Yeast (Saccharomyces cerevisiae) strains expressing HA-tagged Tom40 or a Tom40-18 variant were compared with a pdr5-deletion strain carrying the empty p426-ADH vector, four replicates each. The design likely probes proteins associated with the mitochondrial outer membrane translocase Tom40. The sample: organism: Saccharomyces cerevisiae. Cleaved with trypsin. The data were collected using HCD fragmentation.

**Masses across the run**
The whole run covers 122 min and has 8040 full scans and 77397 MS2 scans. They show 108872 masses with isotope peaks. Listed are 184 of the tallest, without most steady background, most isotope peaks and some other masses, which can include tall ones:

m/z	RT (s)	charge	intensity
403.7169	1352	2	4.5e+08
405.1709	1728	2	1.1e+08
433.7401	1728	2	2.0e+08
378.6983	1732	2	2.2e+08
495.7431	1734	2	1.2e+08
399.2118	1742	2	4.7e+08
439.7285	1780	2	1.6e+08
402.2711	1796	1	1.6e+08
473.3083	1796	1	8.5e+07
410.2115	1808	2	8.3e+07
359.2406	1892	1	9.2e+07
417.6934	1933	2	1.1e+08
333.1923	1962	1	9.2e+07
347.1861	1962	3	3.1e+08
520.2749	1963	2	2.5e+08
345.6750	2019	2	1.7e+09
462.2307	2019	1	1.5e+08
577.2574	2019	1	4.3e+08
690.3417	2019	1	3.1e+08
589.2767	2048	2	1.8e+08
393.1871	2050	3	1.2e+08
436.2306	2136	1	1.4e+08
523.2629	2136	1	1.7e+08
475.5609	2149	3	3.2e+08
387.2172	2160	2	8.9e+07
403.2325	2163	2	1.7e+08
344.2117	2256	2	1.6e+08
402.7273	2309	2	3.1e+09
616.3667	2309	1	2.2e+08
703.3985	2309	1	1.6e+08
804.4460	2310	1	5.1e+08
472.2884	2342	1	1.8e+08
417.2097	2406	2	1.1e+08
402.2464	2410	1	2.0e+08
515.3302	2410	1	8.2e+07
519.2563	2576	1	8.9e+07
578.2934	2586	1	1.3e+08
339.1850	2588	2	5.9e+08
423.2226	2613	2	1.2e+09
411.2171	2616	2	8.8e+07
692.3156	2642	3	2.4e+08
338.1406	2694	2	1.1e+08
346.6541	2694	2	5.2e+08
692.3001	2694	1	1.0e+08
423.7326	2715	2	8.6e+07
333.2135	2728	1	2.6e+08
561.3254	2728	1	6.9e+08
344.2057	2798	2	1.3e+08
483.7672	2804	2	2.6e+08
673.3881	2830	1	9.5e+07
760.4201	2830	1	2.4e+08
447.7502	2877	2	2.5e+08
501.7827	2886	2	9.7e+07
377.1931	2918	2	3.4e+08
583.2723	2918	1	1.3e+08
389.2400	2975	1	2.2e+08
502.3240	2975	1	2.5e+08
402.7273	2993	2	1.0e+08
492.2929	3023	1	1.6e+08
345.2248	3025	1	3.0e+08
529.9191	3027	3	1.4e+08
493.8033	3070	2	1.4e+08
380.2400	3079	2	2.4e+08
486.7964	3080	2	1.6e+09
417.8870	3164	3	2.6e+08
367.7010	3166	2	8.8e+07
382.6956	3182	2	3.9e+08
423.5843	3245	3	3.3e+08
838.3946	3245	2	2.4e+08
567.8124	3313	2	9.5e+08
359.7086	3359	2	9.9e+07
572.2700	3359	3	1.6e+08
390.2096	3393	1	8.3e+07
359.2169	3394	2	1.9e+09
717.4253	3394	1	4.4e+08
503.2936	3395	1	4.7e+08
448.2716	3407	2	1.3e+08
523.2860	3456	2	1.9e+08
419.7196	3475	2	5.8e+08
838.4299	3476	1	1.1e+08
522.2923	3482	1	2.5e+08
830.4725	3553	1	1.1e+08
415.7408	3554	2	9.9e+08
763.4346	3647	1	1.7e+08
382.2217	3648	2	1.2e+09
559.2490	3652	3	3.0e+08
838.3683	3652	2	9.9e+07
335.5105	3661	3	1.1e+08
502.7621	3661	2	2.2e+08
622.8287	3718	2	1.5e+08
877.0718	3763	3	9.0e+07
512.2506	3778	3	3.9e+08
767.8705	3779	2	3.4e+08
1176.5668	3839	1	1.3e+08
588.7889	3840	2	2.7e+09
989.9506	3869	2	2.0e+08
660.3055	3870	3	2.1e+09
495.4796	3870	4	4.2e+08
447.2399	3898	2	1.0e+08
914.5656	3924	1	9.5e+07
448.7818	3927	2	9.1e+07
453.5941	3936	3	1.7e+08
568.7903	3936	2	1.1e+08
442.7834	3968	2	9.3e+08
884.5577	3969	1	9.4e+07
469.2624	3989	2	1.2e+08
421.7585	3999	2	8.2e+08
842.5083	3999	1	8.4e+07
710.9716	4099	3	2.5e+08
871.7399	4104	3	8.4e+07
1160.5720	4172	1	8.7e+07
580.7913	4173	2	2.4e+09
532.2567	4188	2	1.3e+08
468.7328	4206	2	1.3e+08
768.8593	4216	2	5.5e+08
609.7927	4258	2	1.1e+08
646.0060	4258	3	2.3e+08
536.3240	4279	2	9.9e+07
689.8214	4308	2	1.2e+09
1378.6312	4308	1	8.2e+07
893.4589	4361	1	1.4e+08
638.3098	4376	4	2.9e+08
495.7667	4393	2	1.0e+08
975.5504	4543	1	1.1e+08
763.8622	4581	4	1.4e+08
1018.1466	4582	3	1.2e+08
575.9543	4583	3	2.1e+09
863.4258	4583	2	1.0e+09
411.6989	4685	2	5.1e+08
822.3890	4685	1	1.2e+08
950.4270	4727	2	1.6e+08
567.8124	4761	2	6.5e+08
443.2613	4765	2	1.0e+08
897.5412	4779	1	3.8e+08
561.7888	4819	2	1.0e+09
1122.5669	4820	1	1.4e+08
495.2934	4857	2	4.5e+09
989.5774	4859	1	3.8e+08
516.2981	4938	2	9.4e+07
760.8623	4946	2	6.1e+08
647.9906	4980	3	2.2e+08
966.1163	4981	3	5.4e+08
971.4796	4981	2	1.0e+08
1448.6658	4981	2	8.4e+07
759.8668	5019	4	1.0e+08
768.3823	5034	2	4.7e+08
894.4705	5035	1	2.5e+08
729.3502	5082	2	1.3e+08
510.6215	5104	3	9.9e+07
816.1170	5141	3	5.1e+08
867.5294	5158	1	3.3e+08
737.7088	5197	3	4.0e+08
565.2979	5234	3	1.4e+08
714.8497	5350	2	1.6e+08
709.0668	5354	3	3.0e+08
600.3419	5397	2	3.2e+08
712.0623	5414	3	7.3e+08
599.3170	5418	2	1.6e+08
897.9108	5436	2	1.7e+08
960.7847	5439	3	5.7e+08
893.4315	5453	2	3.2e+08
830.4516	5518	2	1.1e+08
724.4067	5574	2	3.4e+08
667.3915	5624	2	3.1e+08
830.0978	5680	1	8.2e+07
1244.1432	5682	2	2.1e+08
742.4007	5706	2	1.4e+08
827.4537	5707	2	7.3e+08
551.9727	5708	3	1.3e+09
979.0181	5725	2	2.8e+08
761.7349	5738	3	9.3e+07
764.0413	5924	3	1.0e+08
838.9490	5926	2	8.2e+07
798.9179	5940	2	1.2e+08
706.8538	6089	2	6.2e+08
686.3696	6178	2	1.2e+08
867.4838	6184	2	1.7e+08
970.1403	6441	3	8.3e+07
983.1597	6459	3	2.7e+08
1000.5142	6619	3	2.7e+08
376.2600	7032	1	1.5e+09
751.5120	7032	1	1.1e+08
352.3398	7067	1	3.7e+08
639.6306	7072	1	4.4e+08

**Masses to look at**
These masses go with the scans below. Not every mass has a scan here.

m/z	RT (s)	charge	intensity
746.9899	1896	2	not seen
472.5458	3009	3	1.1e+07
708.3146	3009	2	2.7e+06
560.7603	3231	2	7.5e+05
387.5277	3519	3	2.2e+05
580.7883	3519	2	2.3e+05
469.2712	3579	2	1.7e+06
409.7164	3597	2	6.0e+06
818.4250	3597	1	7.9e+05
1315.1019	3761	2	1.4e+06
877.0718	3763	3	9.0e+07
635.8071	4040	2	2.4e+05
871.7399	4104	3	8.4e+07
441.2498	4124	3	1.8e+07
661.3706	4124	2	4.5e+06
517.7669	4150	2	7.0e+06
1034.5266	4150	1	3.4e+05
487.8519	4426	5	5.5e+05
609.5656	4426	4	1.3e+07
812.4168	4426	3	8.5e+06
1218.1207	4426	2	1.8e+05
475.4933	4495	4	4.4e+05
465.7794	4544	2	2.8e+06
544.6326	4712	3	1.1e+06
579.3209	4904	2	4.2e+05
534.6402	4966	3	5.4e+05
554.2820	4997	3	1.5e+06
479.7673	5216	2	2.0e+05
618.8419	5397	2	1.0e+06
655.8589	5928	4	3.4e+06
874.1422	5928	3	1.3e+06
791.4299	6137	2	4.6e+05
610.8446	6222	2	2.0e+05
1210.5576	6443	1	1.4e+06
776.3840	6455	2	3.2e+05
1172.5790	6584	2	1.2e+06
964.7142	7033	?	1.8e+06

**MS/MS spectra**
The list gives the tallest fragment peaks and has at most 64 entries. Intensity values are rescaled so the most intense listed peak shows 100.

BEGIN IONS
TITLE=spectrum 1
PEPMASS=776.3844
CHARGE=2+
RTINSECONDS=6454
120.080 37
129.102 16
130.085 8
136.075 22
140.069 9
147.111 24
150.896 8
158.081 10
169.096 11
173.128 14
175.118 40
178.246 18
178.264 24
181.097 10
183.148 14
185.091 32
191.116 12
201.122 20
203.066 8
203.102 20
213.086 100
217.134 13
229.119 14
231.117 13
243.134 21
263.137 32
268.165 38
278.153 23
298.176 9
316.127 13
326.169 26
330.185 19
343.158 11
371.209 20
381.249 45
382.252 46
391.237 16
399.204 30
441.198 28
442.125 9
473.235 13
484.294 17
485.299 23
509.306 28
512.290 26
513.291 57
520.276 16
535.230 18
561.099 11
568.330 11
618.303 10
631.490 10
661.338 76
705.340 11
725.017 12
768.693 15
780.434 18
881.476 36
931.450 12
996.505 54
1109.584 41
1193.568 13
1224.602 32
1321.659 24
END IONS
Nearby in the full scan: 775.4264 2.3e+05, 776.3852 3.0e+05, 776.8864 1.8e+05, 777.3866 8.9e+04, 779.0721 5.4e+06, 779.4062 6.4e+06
Potential peptides:
1. ETPDLDTFIEIMK | very high, 99%
Ion assignments:
mz,ion
147.11,y1 +K
278.15,y2 +M
391.24,y3 +I
520.28,y4 +E
780.43,y6 +FI
881.48,y7 +T
996.51,y8 +D
1109.58,y9 +L
1224.60,y10 +D
1321.66,y11 +P
661.34,y11++
129.10,y1-H2O
130.09,y1-NH3
213.09,b2-H2O
203.10,a2
326.17,internal-PDL
441.20,internal-PDLD
120.08,immonium F

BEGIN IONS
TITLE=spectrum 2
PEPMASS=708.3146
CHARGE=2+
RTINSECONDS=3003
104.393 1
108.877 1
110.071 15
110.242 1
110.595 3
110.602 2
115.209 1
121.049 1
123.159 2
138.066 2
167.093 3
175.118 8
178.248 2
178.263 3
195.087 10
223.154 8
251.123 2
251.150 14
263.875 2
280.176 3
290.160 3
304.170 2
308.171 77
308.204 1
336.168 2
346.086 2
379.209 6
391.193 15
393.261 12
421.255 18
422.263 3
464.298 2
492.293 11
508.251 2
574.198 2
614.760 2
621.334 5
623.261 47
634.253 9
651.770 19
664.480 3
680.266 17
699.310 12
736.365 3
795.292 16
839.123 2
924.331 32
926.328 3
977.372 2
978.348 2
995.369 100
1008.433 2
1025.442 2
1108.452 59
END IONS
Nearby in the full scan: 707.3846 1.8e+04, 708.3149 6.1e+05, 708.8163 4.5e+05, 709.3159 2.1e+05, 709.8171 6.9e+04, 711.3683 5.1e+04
Potential peptides:
1. IGHLAEDC[+71.0371]DSER | high, 90%
Ion assignments:
mz,ion
175.12,y1 +R
391.19,y3 +SE
680.27,y5 +C[+71.0371]D
795.29,y6 +D
924.33,y7 +E
995.37,y8 +A
1108.45,y9 +L
623.26,y10++ +H
651.77,y11++ +G
308.17,b3 +IGH
421.26,b4 +L
492.29,b5 +A
621.33,b6 +E
736.37,b7 +D
1025.44,b9 +C[+71.0371]D
978.35,y8-NH3
290.16,b3-H2O
280.18,a3
393.26,a4
464.30,a5
699.31,p-H2O++
167.09,internal-GH-CO
195.09,internal-GH
223.15,internal-HL-CO
251.15,internal-HL
379.21,internal-GHLA
110.07,immonium H

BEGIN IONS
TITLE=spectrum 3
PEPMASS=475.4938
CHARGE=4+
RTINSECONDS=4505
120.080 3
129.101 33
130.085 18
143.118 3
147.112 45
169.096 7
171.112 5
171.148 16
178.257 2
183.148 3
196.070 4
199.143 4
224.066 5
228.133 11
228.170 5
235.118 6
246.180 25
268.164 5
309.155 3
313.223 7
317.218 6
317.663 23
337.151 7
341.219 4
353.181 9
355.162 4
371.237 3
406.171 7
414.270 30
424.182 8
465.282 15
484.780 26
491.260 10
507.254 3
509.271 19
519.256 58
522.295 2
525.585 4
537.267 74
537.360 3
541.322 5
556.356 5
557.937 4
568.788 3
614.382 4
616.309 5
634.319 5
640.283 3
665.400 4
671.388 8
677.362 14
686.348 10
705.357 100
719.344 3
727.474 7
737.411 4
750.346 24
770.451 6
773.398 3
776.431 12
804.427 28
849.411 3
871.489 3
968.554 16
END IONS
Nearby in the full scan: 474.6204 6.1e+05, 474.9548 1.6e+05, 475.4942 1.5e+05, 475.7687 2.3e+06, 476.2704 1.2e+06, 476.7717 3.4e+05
Potential peptides:
1. VKPHWDSYINHEFVK | high, 90%
Ion assignments:
mz,ion
147.11,y1 +K
246.18,y2 +V
522.30,y4 +EF
773.40,y6 +NH
568.79,y9++ +SYI
719.34,y11++ +WD
525.59,y12+++ +H
557.94,y13+++ +P
228.17,b2 +VK
507.25,b8++
129.10,y1-H2O
130.09,y1-NH3
120.08,immonium F

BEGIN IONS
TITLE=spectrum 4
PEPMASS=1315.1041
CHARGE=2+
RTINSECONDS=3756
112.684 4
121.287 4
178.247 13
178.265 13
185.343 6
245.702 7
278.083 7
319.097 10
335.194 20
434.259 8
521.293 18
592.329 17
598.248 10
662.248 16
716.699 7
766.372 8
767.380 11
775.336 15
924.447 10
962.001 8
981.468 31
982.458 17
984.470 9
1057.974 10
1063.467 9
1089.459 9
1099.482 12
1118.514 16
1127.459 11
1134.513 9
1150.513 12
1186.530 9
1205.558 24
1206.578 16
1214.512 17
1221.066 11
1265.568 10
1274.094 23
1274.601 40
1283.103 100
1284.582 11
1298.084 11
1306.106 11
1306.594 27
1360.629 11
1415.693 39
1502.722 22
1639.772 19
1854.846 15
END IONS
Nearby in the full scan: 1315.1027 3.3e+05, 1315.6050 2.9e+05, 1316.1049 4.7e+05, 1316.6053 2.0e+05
Potential peptides:
1. [+42.0106]-M[+15.9949]ESQQLSQHSPISHGSAC[+71.0371]ASVTSK | high, 90%
Ion assignments:
mz,ion
335.19,y3 +TSK
434.26,y4 +V
521.29,y5 +S
592.33,y6 +A
766.37,y7 +C[+71.0371]
924.45,y9 +SA
981.47,y10 +G
1118.51,y11 +H
1205.56,y12 +S
1415.69,y14 +PI
1502.72,y15 +S
1639.77,y16 +H
1854.85,y18 +SQ
984.47,y19++ +L
319.10,b2 +[+42.0106]-M[+15.9949]E
662.25,b5 +SQQ
775.34,b6 +L
1127.46,b9 +SQH
1214.51,b10 +S
598.25,b5-CH4SO
1150.51,b10-CH4SO
1089.46,b20-H2O++
1099.48,a9
1283.10,p-CH4SO++
1306.11,p-H2O++
1306.59,p-NH3++

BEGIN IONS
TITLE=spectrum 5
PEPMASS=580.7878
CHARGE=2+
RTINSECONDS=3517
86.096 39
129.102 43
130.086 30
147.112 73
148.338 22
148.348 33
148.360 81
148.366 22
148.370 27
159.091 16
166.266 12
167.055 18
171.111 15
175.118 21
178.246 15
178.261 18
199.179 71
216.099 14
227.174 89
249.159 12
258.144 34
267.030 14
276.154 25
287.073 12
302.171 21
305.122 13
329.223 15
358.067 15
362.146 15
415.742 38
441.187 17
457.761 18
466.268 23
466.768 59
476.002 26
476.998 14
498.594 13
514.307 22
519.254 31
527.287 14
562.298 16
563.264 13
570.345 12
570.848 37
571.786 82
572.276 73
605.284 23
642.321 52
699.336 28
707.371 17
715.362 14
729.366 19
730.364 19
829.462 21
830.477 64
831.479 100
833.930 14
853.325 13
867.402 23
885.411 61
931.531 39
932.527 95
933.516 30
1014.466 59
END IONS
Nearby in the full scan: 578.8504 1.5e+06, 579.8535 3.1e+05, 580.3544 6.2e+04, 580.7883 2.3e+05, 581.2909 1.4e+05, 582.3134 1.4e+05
Potential peptides:
1. QRIEDGWEK | high, 95%
Ion assignments:
mz,ion
147.11,y1 +K
276.15,y2 +E
519.25,y4 +GW
527.29,b4
642.32,b5 +D
699.34,b6 +G
885.41,b7 +W
1014.47,b8 +E
129.10,y1-H2O
130.09,y1-NH3
258.14,y2-H2O
867.40,b7-H2O
571.79,p-H2O++
572.28,p-NH3++
86.10,immonium L/I
159.09,immonium W

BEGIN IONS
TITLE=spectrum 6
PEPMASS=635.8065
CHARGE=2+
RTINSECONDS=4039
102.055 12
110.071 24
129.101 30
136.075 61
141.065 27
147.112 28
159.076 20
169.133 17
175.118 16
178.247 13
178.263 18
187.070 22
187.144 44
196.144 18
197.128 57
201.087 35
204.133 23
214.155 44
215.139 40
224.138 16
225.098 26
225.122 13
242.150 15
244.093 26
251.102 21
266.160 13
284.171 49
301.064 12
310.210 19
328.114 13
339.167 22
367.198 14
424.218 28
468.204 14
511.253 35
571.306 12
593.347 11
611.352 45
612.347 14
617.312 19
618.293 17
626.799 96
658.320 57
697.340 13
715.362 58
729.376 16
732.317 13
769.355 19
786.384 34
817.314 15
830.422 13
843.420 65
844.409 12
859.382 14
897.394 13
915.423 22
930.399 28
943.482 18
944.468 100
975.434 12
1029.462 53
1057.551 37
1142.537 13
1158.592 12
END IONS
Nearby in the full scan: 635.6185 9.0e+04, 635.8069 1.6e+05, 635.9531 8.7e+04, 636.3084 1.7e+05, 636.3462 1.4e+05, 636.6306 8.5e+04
Potential peptides:
1. QLNEQFSGYGK | very high, 99%
Ion assignments:
mz,ion
147.11,y1 +K
204.13,y2 +G
367.20,y3 +Y
424.22,y4 +G
511.25,y5 +S
658.32,y6 +F
786.38,y7 +Q
915.42,y8 +E
1029.46,y9 +N
1142.54,y10 +L
242.15,b2 +QL
129.10,y1-H2O
769.36,y7-NH3
897.39,y8-H2O
224.14,b2-H2O
225.12,b2-NH3
339.17,b3-NH3
468.20,b4-NH3
214.16,a2
626.80,p-H2O++
102.06,immonium E
136.08,immonium Y

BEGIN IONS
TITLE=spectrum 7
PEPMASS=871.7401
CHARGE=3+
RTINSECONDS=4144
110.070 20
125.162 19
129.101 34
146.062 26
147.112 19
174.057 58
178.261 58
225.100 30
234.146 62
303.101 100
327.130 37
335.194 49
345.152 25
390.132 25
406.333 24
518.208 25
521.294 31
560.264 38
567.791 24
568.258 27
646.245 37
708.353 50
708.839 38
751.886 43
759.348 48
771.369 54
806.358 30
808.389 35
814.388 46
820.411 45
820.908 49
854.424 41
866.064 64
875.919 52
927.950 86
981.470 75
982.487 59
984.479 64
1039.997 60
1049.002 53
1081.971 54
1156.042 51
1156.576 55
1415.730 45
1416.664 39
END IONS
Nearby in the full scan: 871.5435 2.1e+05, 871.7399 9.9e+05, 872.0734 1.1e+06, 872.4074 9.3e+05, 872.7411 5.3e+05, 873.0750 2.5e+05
Relative to scan 4, the neutral mass is about 16.00 Da lighter. The peaks in common include that scan's y3, y5, y10 and y19++. Moved by the same mass: that scan's b2 to 303.10, b5 to 646.25, b6 to 759.35.
Potential peptides:
1. [+42.0106]-MESQQLSQHSPISHGSAC[+71.0371]ASVTSK | high, 90%
Ion assignments:
mz,ion
147.11,y1 +K
234.15,y2 +S
335.19,y3 +T
521.29,y5 +SV
981.47,y10
708.35,y14++
820.41,y16++ +HS
927.95,y18++ +SQ
984.48,y19++ +L
1156.04,y22++ +SQQ
174.06,b1 +[+42.0106]-M
303.10,b2 +E
390.13,b3 +S
646.25,b5 +QQ
759.35,b6 +L
129.10,y1-H2O
875.92,y17-NH3++
1040.00,y20-NH3++
1081.97,b20-NH3++
146.06,a1
866.06,p-NH3+++
225.10,internal-HS
110.07,immonium H
820.91,y16++ isotope

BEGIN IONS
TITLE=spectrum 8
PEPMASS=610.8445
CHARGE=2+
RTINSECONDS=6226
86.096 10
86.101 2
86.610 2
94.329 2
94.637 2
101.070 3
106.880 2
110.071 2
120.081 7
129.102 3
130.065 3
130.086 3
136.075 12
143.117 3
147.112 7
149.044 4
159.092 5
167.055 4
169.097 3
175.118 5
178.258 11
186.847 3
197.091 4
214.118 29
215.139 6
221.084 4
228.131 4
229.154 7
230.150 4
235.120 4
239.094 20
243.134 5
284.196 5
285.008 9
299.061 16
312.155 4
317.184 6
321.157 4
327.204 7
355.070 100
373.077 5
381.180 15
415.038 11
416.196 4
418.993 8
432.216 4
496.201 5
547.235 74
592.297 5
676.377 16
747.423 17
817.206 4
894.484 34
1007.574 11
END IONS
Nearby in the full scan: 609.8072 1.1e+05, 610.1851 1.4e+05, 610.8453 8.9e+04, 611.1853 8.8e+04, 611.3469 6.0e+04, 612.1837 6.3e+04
Potential peptides:
1. VNIFAGMIISR | very high, 99%
Ion assignments:
mz,ion
175.12,y1 +R
676.38,y6
747.42,y7 +A
894.48,y8 +F
1007.57,y9 +I
214.12,b2 +VN
327.20,b3 +I
197.09,b2-NH3
86.10,immonium L/I
120.08,immonium F

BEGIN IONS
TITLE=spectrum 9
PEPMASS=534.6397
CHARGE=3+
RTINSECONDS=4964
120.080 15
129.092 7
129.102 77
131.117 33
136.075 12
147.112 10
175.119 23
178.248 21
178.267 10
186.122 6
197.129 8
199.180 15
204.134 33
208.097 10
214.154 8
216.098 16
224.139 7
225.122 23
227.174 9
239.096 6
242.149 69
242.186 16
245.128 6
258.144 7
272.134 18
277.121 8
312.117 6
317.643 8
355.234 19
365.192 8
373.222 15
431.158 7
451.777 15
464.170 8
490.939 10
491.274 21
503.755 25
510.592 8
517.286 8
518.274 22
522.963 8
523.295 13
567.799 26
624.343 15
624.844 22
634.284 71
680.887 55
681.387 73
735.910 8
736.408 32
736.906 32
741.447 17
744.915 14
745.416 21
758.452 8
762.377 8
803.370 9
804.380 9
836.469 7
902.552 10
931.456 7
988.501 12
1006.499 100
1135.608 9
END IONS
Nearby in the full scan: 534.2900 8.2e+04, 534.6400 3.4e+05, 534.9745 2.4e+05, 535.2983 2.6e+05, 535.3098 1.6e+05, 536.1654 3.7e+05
Potential peptides:
1. LQLLKPFKPW[Dioxidation]DGK | high, 85%
Ion assignments:
mz,ion
147.11,y1 +K
204.13,y2 +G
634.28,y5 +PW[Dioxidation]D
317.64,y5++
762.38,y6 +K
1006.50,y8 +PF
503.76,y8++
567.80,y9++ +K
624.34,y10++ +L
680.89,y11++ +L
744.92,y12++ +Q
242.15,b2 +LQ
355.23,b3 +L
129.10,y1-H2O
186.12,y2-H2O
988.50,y8-H2O
735.91,y12-H2O++
736.41,y12-NH3++
224.14,b2-H2O
225.12,b2-NH3
214.15,a2
199.18,internal-LL-CO
227.17,internal-LL
242.19,internal-LK
245.13,internal-PF
373.22,internal-KPF
431.16,internal-PW[Dioxidation]D
803.37,internal-PFKPW[Dioxidation]D
120.08,immonium F
624.84,y10++ isotope
681.39,y11++ isotope
736.91,y12-NH3++ isotope
745.42,y12++ isotope

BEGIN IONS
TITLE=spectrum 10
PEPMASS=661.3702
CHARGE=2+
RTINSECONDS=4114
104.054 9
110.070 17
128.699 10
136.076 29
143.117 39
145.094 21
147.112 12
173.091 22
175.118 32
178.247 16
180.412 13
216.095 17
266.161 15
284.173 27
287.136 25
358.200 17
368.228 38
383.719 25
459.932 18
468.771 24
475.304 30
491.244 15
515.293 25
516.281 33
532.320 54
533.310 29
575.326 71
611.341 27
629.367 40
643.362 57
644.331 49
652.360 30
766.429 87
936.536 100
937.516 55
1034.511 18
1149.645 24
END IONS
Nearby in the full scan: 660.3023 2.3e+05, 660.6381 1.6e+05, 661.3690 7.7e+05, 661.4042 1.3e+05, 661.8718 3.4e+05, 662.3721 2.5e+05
Potential peptides:
1. TAGGVGLHINNIR | very high, 99%
Ion assignments:
mz,ion
175.12,y1 +R
516.28,y4 +NNI
629.37,y5 +I
766.43,y6 +H
383.72,y6++
936.54,y8 +GL
468.77,y8++
1149.65,y11 +GGV
575.33,y11++
173.09,b2 +TA
287.14,b4 +GG
145.09,a2
652.36,p-H2O++
110.07,immonium H

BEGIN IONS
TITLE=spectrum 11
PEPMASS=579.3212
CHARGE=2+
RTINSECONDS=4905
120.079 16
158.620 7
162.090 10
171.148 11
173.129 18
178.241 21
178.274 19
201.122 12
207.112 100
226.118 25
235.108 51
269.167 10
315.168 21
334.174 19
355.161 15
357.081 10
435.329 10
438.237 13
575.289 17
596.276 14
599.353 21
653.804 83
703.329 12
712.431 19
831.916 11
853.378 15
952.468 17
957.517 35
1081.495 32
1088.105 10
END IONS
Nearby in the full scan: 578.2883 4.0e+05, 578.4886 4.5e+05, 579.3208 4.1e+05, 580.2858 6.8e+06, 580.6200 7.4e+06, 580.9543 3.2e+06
Potential peptides:
1. TVNMIVEVPR | high, 90%
Ion assignments:
mz,ion
599.35,y5
712.43,y6 +I
957.52,y8 +NM
201.12,b2 +TV
315.17,b3 +N
173.13,a2

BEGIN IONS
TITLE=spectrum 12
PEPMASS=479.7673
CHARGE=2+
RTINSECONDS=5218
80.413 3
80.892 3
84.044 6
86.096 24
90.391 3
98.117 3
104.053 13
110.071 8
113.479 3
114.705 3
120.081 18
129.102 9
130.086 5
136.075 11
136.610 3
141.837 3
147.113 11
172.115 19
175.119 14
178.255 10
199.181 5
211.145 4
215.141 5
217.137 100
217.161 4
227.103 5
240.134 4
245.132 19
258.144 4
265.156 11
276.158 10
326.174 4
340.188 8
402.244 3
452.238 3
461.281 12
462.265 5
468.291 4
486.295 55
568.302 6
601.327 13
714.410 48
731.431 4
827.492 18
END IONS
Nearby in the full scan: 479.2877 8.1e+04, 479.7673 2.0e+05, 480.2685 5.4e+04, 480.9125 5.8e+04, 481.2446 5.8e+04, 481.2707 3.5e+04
Potential peptides:
1. MILDPLEK | very high, 99%
Ion assignments:
mz,ion
147.11,y1 +K
276.16,y2 +E
486.30,y4 +PL
601.33,y5 +D
714.41,y6 +L
827.49,y7 +I
245.13,b2 +MI
129.10,y1-H2O
130.09,y1-NH3
258.14,y2-H2O
468.29,y4-H2O
217.14,a2
211.15,internal-PL
326.17,internal-LDP
340.19,internal-PLE
84.04,immonium E-H2O
86.10,immonium L/I
104.05,immonium M

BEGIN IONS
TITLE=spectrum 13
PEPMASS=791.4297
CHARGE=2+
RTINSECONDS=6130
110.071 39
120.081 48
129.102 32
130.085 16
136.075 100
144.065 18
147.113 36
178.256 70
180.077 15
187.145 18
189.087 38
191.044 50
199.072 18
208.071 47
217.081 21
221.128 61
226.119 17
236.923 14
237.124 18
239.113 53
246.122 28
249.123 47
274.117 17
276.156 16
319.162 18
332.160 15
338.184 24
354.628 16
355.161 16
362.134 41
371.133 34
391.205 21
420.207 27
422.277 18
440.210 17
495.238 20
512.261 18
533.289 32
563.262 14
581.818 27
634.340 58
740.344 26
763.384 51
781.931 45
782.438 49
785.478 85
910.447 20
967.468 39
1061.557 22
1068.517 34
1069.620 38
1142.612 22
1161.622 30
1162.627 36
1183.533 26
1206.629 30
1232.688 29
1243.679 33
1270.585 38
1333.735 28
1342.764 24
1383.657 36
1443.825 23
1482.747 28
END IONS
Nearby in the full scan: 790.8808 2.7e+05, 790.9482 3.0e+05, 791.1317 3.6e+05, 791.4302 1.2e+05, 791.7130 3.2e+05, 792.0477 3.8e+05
Potential peptides:
1. TFTYGNLPLVDTLK | high, 90%
Ion assignments:
mz,ion
147.11,y1 +K
785.48,y7
1069.62,y10 +GNL
1232.69,y11 +Y
1333.74,y12 +T
249.12,b2 +TF
129.10,y1-H2O
130.09,y1-NH3
332.16,b3-H2O
221.13,a2
120.08,immonium F
136.08,immonium Y
Probably co-isolated: DTYVQFHVLSDTGFETLTGDK [z=3] - b2 217.08, y3 319.16, y4 420.21, y5 533.29, y6 634.34, y7 763.38, y8 910.45, y9 967.47, y10 1068.52, y12 1270.59, y13 1383.66

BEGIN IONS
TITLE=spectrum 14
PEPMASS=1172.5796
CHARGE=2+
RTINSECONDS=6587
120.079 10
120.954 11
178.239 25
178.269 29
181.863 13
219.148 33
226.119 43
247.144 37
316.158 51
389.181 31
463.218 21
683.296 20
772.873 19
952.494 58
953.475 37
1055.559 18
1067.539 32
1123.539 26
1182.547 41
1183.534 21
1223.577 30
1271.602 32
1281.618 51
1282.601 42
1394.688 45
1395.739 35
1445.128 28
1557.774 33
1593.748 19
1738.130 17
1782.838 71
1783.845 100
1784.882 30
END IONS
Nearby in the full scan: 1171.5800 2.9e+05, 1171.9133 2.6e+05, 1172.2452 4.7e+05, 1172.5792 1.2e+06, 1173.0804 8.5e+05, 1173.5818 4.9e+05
Potential peptides:
1. VFSLDPQYLVDDLRPEFAGY | high, 90%
Ion assignments:
mz,ion
683.30,y6
952.49,y8 +LR
1182.55,y10 +DD
1281.62,y11 +V
1394.69,y12 +L
1557.77,y13 +Y
1782.84,y15 +PQ
247.14,b2 +VF
219.15,a2
389.18,internal-PQY
463.22,internal-FSLD
120.08,immonium F
1783.85,y15 isotope

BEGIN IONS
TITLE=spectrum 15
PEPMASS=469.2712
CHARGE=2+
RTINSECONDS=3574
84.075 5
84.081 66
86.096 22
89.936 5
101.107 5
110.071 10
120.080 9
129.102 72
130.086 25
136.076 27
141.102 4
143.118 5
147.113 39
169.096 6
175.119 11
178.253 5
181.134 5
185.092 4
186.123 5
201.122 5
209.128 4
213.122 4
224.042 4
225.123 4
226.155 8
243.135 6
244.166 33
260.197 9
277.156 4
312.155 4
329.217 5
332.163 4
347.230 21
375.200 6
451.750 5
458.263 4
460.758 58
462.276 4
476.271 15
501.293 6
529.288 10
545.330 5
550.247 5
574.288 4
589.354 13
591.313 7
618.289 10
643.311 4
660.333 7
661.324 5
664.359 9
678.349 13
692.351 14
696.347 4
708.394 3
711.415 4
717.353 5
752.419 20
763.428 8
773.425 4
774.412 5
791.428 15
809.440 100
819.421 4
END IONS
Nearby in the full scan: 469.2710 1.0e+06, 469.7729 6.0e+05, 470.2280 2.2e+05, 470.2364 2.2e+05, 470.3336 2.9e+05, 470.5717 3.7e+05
Potential peptides:
1. KGYIESLK | very high, 99%
Ion assignments:
mz,ion
147.11,y1 +K
260.20,y2 +L
347.23,y3 +S
476.27,y4 +E
589.35,y5 +I
752.42,y6 +Y
809.44,y7 +G
186.12,b2 +KG
591.31,b5 +YIE
678.35,b6 +S
791.43,b7 +L
129.10,y1-H2O
130.09,y1-NH3
329.22,y3-H2O
458.26,y4-H2O
169.10,b2-NH3
332.16,b3-NH3
574.29,b5-NH3
660.33,b6-H2O
661.32,b6-NH3
773.43,b7-H2O
101.11,a1
460.76,p-NH3++
201.12,internal-SL
225.12,internal-IE-H2O
243.14,internal-IE
277.16,internal-YI
84.08,immonium K-NH3
86.10,immonium L/I
136.08,immonium Y

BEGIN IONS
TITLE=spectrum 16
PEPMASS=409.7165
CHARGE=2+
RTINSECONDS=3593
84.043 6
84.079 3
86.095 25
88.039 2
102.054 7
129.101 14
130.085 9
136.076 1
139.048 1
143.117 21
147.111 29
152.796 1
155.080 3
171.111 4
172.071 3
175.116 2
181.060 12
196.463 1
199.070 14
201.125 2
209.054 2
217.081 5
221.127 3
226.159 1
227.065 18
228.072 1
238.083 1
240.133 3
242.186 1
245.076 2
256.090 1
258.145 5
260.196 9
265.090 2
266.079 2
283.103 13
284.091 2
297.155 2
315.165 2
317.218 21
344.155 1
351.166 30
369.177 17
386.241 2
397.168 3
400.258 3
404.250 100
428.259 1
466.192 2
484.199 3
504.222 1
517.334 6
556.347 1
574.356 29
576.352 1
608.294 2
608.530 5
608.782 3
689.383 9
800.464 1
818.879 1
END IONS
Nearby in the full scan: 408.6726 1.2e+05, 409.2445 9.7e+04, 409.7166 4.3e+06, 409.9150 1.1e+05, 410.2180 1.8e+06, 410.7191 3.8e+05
Potential peptides:
1. EDGISGLK | very high, 99%
Ion assignments:
mz,ion
147.11,y1 +K
260.20,y2 +L
317.22,y3 +G
404.25,y4 +S
517.33,y5 +I
574.36,y6 +G
689.38,y7 +D
245.08,b2 +ED
129.10,y1-H2O
130.09,y1-NH3
242.19,y2-H2O
386.24,y4-H2O
556.35,y6-H2O
227.07,b2-H2O
284.09,b3-H2O
397.17,b4-H2O
484.20,b5-H2O
102.05,a1
217.08,a2
143.12,internal-GI-CO
171.11,internal-GI
240.13,internal-GIS-H2O
258.15,internal-GIS
315.17,internal-GISG
84.04,immonium E-H2O
84.08,immonium K-NH3
86.10,immonium L/I
88.04,immonium D

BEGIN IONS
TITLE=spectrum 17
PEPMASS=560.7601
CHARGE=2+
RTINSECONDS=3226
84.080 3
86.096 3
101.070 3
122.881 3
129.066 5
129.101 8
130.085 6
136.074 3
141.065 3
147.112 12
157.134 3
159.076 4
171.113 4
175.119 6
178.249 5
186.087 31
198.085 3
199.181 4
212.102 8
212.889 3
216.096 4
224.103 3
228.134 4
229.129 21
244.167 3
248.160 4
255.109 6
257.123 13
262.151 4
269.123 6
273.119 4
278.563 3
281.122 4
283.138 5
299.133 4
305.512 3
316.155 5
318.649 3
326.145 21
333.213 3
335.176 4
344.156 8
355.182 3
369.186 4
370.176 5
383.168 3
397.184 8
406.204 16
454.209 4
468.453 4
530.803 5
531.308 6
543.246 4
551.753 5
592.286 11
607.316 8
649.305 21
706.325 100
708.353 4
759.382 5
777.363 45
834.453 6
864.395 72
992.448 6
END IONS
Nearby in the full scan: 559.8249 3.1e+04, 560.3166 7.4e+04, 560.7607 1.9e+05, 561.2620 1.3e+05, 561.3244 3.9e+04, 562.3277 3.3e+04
Potential peptides:
1. AGGASAGGWGSSR | very high, 99%
Ion assignments:
mz,ion
175.12,y1 +R
262.15,y2 +S
406.20,y4 +GS
592.29,y5 +W
649.31,y6 +G
706.33,y7 +G
777.36,y8 +A
864.40,y9 +S
992.45,y11 +GA
129.07,b2 +AG
186.09,b3 +G
257.12,b4 +A
344.16,b5 +S
326.15,b5-H2O
397.18,b6-H2O
101.07,a2
229.13,a4
551.75,p-H2O++
141.07,internal-AS-H2O
159.08,internal-AS
198.09,internal-GAS-H2O
216.10,internal-GAS
273.12,internal-GGAS

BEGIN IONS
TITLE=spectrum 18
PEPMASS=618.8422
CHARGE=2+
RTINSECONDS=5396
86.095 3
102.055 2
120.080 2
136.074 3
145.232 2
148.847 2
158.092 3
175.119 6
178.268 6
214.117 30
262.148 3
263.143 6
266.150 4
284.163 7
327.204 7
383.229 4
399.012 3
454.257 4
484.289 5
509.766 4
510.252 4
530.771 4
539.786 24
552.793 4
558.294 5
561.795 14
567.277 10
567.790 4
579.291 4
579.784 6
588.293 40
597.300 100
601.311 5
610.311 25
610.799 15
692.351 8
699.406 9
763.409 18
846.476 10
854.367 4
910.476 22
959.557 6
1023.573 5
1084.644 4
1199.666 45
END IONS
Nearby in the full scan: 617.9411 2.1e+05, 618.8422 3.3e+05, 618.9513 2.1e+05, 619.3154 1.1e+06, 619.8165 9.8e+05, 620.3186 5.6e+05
Against scan 8, this peptide measures about 16.00 Da heavier. The peaks in common include scan 8's b2, b3 and y1. Shifted by that mass: that scan's y7 to 763.41, y8 to 910.48, y9 to 1023.57.
Potential peptides:
1. VNIFAGM[Oxidation]IISR | very high, 99%
Ion assignments:
mz,ion
175.12,y1 +R
262.15,y2 +S
763.41,y7
910.48,y8 +F
1023.57,y9 +I
214.12,b2 +VN
327.20,b3 +I
158.09,y1-NH3
699.41,y7-CH4SO
846.48,y8-CH4SO
959.56,y9-CH4SO
86.10,immonium L/I
120.08,immonium F

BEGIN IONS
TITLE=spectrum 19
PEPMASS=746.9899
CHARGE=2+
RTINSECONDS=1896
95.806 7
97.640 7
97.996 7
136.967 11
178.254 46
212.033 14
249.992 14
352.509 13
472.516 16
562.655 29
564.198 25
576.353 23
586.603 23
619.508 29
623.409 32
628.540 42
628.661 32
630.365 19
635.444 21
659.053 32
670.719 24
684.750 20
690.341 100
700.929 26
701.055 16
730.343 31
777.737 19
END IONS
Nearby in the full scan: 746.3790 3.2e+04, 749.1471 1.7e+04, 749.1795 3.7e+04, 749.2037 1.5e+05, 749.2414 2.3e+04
Potential peptides: unidentified

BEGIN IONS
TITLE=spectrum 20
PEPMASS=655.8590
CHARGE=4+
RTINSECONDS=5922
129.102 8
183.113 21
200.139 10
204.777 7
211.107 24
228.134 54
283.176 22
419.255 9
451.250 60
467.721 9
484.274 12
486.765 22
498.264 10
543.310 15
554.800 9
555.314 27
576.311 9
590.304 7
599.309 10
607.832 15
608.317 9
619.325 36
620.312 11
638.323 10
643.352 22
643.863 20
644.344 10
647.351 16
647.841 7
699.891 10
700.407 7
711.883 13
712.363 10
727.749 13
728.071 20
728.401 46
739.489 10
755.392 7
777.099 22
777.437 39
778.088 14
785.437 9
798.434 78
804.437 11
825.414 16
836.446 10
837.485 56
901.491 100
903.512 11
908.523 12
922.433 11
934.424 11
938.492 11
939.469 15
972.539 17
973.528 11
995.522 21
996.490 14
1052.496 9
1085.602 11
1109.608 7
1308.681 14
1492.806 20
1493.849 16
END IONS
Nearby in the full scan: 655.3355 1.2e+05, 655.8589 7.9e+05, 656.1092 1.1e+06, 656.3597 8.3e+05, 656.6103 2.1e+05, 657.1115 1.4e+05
Potential peptides:
1. INPDDRIDILGLAELAPGKPVTM[Oxidation]R | very high, 99%
Ion assignments:
mz,ion
619.33,y5
804.44,y7 +GK
901.49,y8 +P
451.25,y8++
972.54,y9 +A
486.77,y9++
1085.60,y10 +L
543.31,y10++
607.83,y11++ +E
643.35,y12++ +A
699.89,y13++ +L
728.40,y14++ +G
727.75,y20+++
798.43,y22+++ +PD
836.45,y23+++ +N
228.13,b2 +IN
599.31,y11-NH3++
211.11,b2-NH3
922.43,b8-NH3
200.14,a2
283.18,internal-PGK

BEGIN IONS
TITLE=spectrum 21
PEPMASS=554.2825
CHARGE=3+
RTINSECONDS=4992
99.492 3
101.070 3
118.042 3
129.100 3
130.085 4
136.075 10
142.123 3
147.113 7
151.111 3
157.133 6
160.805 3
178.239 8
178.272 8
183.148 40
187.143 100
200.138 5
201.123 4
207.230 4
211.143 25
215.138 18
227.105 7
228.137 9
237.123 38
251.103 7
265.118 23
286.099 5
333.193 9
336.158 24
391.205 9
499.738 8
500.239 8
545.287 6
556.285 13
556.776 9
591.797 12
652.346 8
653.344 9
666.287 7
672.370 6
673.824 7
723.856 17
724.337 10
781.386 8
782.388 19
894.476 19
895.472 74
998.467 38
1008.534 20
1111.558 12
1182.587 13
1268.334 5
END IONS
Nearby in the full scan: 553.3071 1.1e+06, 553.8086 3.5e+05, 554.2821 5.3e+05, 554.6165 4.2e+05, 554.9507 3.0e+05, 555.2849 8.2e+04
Potential peptides:
1. TITYAIGENHDLWK | high, 90%
Ion assignments:
mz,ion
147.11,y1 +K
333.19,y2 +W
998.47,y8
499.74,y8++
1111.56,y9 +I
556.29,y9++
1182.59,y10 +A
591.80,y10++
723.86,y12++ +TY
215.14,b2 +TI
130.09,y1-NH3
187.14,a2
336.16,internal-TYA
136.08,immonium Y
500.24,y8++ isotope

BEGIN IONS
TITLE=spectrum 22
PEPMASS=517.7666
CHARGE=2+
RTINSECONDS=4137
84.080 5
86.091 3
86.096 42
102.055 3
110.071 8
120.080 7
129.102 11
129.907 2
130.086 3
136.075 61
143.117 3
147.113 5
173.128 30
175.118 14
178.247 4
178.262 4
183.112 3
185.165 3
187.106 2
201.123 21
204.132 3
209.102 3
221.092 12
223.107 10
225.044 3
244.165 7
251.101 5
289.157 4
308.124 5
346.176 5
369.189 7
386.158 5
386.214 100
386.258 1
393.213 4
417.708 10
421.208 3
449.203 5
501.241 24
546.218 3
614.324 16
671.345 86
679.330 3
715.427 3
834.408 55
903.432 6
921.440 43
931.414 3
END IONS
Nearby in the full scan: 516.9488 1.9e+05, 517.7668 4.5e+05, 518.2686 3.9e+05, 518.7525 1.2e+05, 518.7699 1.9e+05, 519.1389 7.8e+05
Potential peptides:
1. LSYGLDPNR | very high, 99%
Ion assignments:
mz,ion
175.12,y1 +R
386.21,y3 +PN
501.24,y4 +D
614.32,y5 +L
671.35,y6 +G
834.41,y7 +Y
417.71,y7++
921.44,y8 +S
201.12,b2 +LS
421.21,b4 +YG
369.19,y3-NH3
903.43,y8-H2O
183.11,b2-H2O
346.18,b3-H2O
173.13,a2
393.21,a4
221.09,internal-YG
223.11,internal-SY-CO
251.10,internal-SY
308.12,internal-SYG
449.20,internal-YGLD
86.10,immonium L/I
136.08,immonium Y

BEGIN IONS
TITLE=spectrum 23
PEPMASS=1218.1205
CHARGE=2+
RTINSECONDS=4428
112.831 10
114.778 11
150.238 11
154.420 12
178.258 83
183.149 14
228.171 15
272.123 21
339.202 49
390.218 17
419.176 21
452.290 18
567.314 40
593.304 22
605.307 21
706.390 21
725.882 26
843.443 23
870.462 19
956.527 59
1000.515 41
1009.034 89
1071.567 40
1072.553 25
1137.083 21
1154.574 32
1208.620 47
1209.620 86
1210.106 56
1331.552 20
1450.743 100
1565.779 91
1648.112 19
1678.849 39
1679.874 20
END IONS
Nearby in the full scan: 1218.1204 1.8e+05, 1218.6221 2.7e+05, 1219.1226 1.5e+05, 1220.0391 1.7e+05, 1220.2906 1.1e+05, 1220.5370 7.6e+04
Potential peptides:
1. STTEPIQLN[Deamidated]NKHDLHLRPGTY | high, 95%
Ion assignments:
mz,ion
593.30,y5
706.39,y6 +L
843.44,y7 +H
956.53,y8 +L
1071.57,y9 +D
1208.62,y10 +H
1450.74,y12 +NK
725.88,y12++
1565.78,y13 +N[Deamidated]
1678.85,y14 +L
1009.03,y17++ +PIQ
419.18,b4
870.46,b8
1000.52,y17-NH3++
272.12,b3-H2O
605.31,b11-H2O++
1209.62,p-NH3++
339.20,internal-PIQ
452.29,internal-PIQL
567.31,internal-PIQLN[Deamidated]

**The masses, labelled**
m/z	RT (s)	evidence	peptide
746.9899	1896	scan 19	unknown
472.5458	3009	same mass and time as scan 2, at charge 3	IGHLAEDC[+71.0371]DSER
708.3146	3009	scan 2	IGHLAEDC[+71.0371]DSER
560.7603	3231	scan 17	AGGASAGGWGSSR
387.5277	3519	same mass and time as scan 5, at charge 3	QRIEDGWEK
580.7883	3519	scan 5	QRIEDGWEK
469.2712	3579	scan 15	KGYIESLK
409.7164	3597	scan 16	EDGISGLK
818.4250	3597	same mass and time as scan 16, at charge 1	EDGISGLK
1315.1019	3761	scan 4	[+42.0106]-M[+15.9949]ESQQLSQHSPISHGSAC[+71.0371]ASVTSK
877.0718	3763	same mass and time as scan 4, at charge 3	[+42.0106]-M[+15.9949]ESQQLSQHSPISHGSAC[+71.0371]ASVTSK
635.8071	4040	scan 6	QLNEQFSGYGK
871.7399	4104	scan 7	[+42.0106]-MESQQLSQHSPISHGSAC[+71.0371]ASVTSK
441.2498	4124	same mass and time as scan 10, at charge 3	TAGGVGLHINNIR
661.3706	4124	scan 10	TAGGVGLHINNIR
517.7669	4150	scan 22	LSYGLDPNR
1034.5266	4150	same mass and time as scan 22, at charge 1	LSYGLDPNR
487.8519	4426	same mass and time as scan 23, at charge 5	STTEPIQLN[Deamidated]NKHDLHLRPGTY
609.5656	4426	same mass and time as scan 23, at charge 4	STTEPIQLN[Deamidated]NKHDLHLRPGTY
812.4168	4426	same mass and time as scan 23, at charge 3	STTEPIQLN[Deamidated]NKHDLHLRPGTY
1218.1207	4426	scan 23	STTEPIQLN[Deamidated]NKHDLHLRPGTY
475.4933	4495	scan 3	VKPHWDSYINHEFVK
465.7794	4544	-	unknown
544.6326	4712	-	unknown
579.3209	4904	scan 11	TVNMIVEVPR
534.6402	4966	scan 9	LQLLKPFKPW[Dioxidation]DGK
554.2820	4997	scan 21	TITYAIGENHDLWK
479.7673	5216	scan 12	MILDPLEK
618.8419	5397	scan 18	VNIFAGM[Oxidation]IISR
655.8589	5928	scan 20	INPDDRIDILGLAELAPGKPVTM[Oxidation]R
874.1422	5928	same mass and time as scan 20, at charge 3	INPDDRIDILGLAELAPGKPVTM[Oxidation]R
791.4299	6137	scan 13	TFTYGNLPLVDTLK
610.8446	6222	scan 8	VNIFAGMIISR
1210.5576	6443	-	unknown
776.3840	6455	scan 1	ETPDLDTFIEIMK
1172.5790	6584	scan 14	VFSLDPQYLVDDLRPEFAGY
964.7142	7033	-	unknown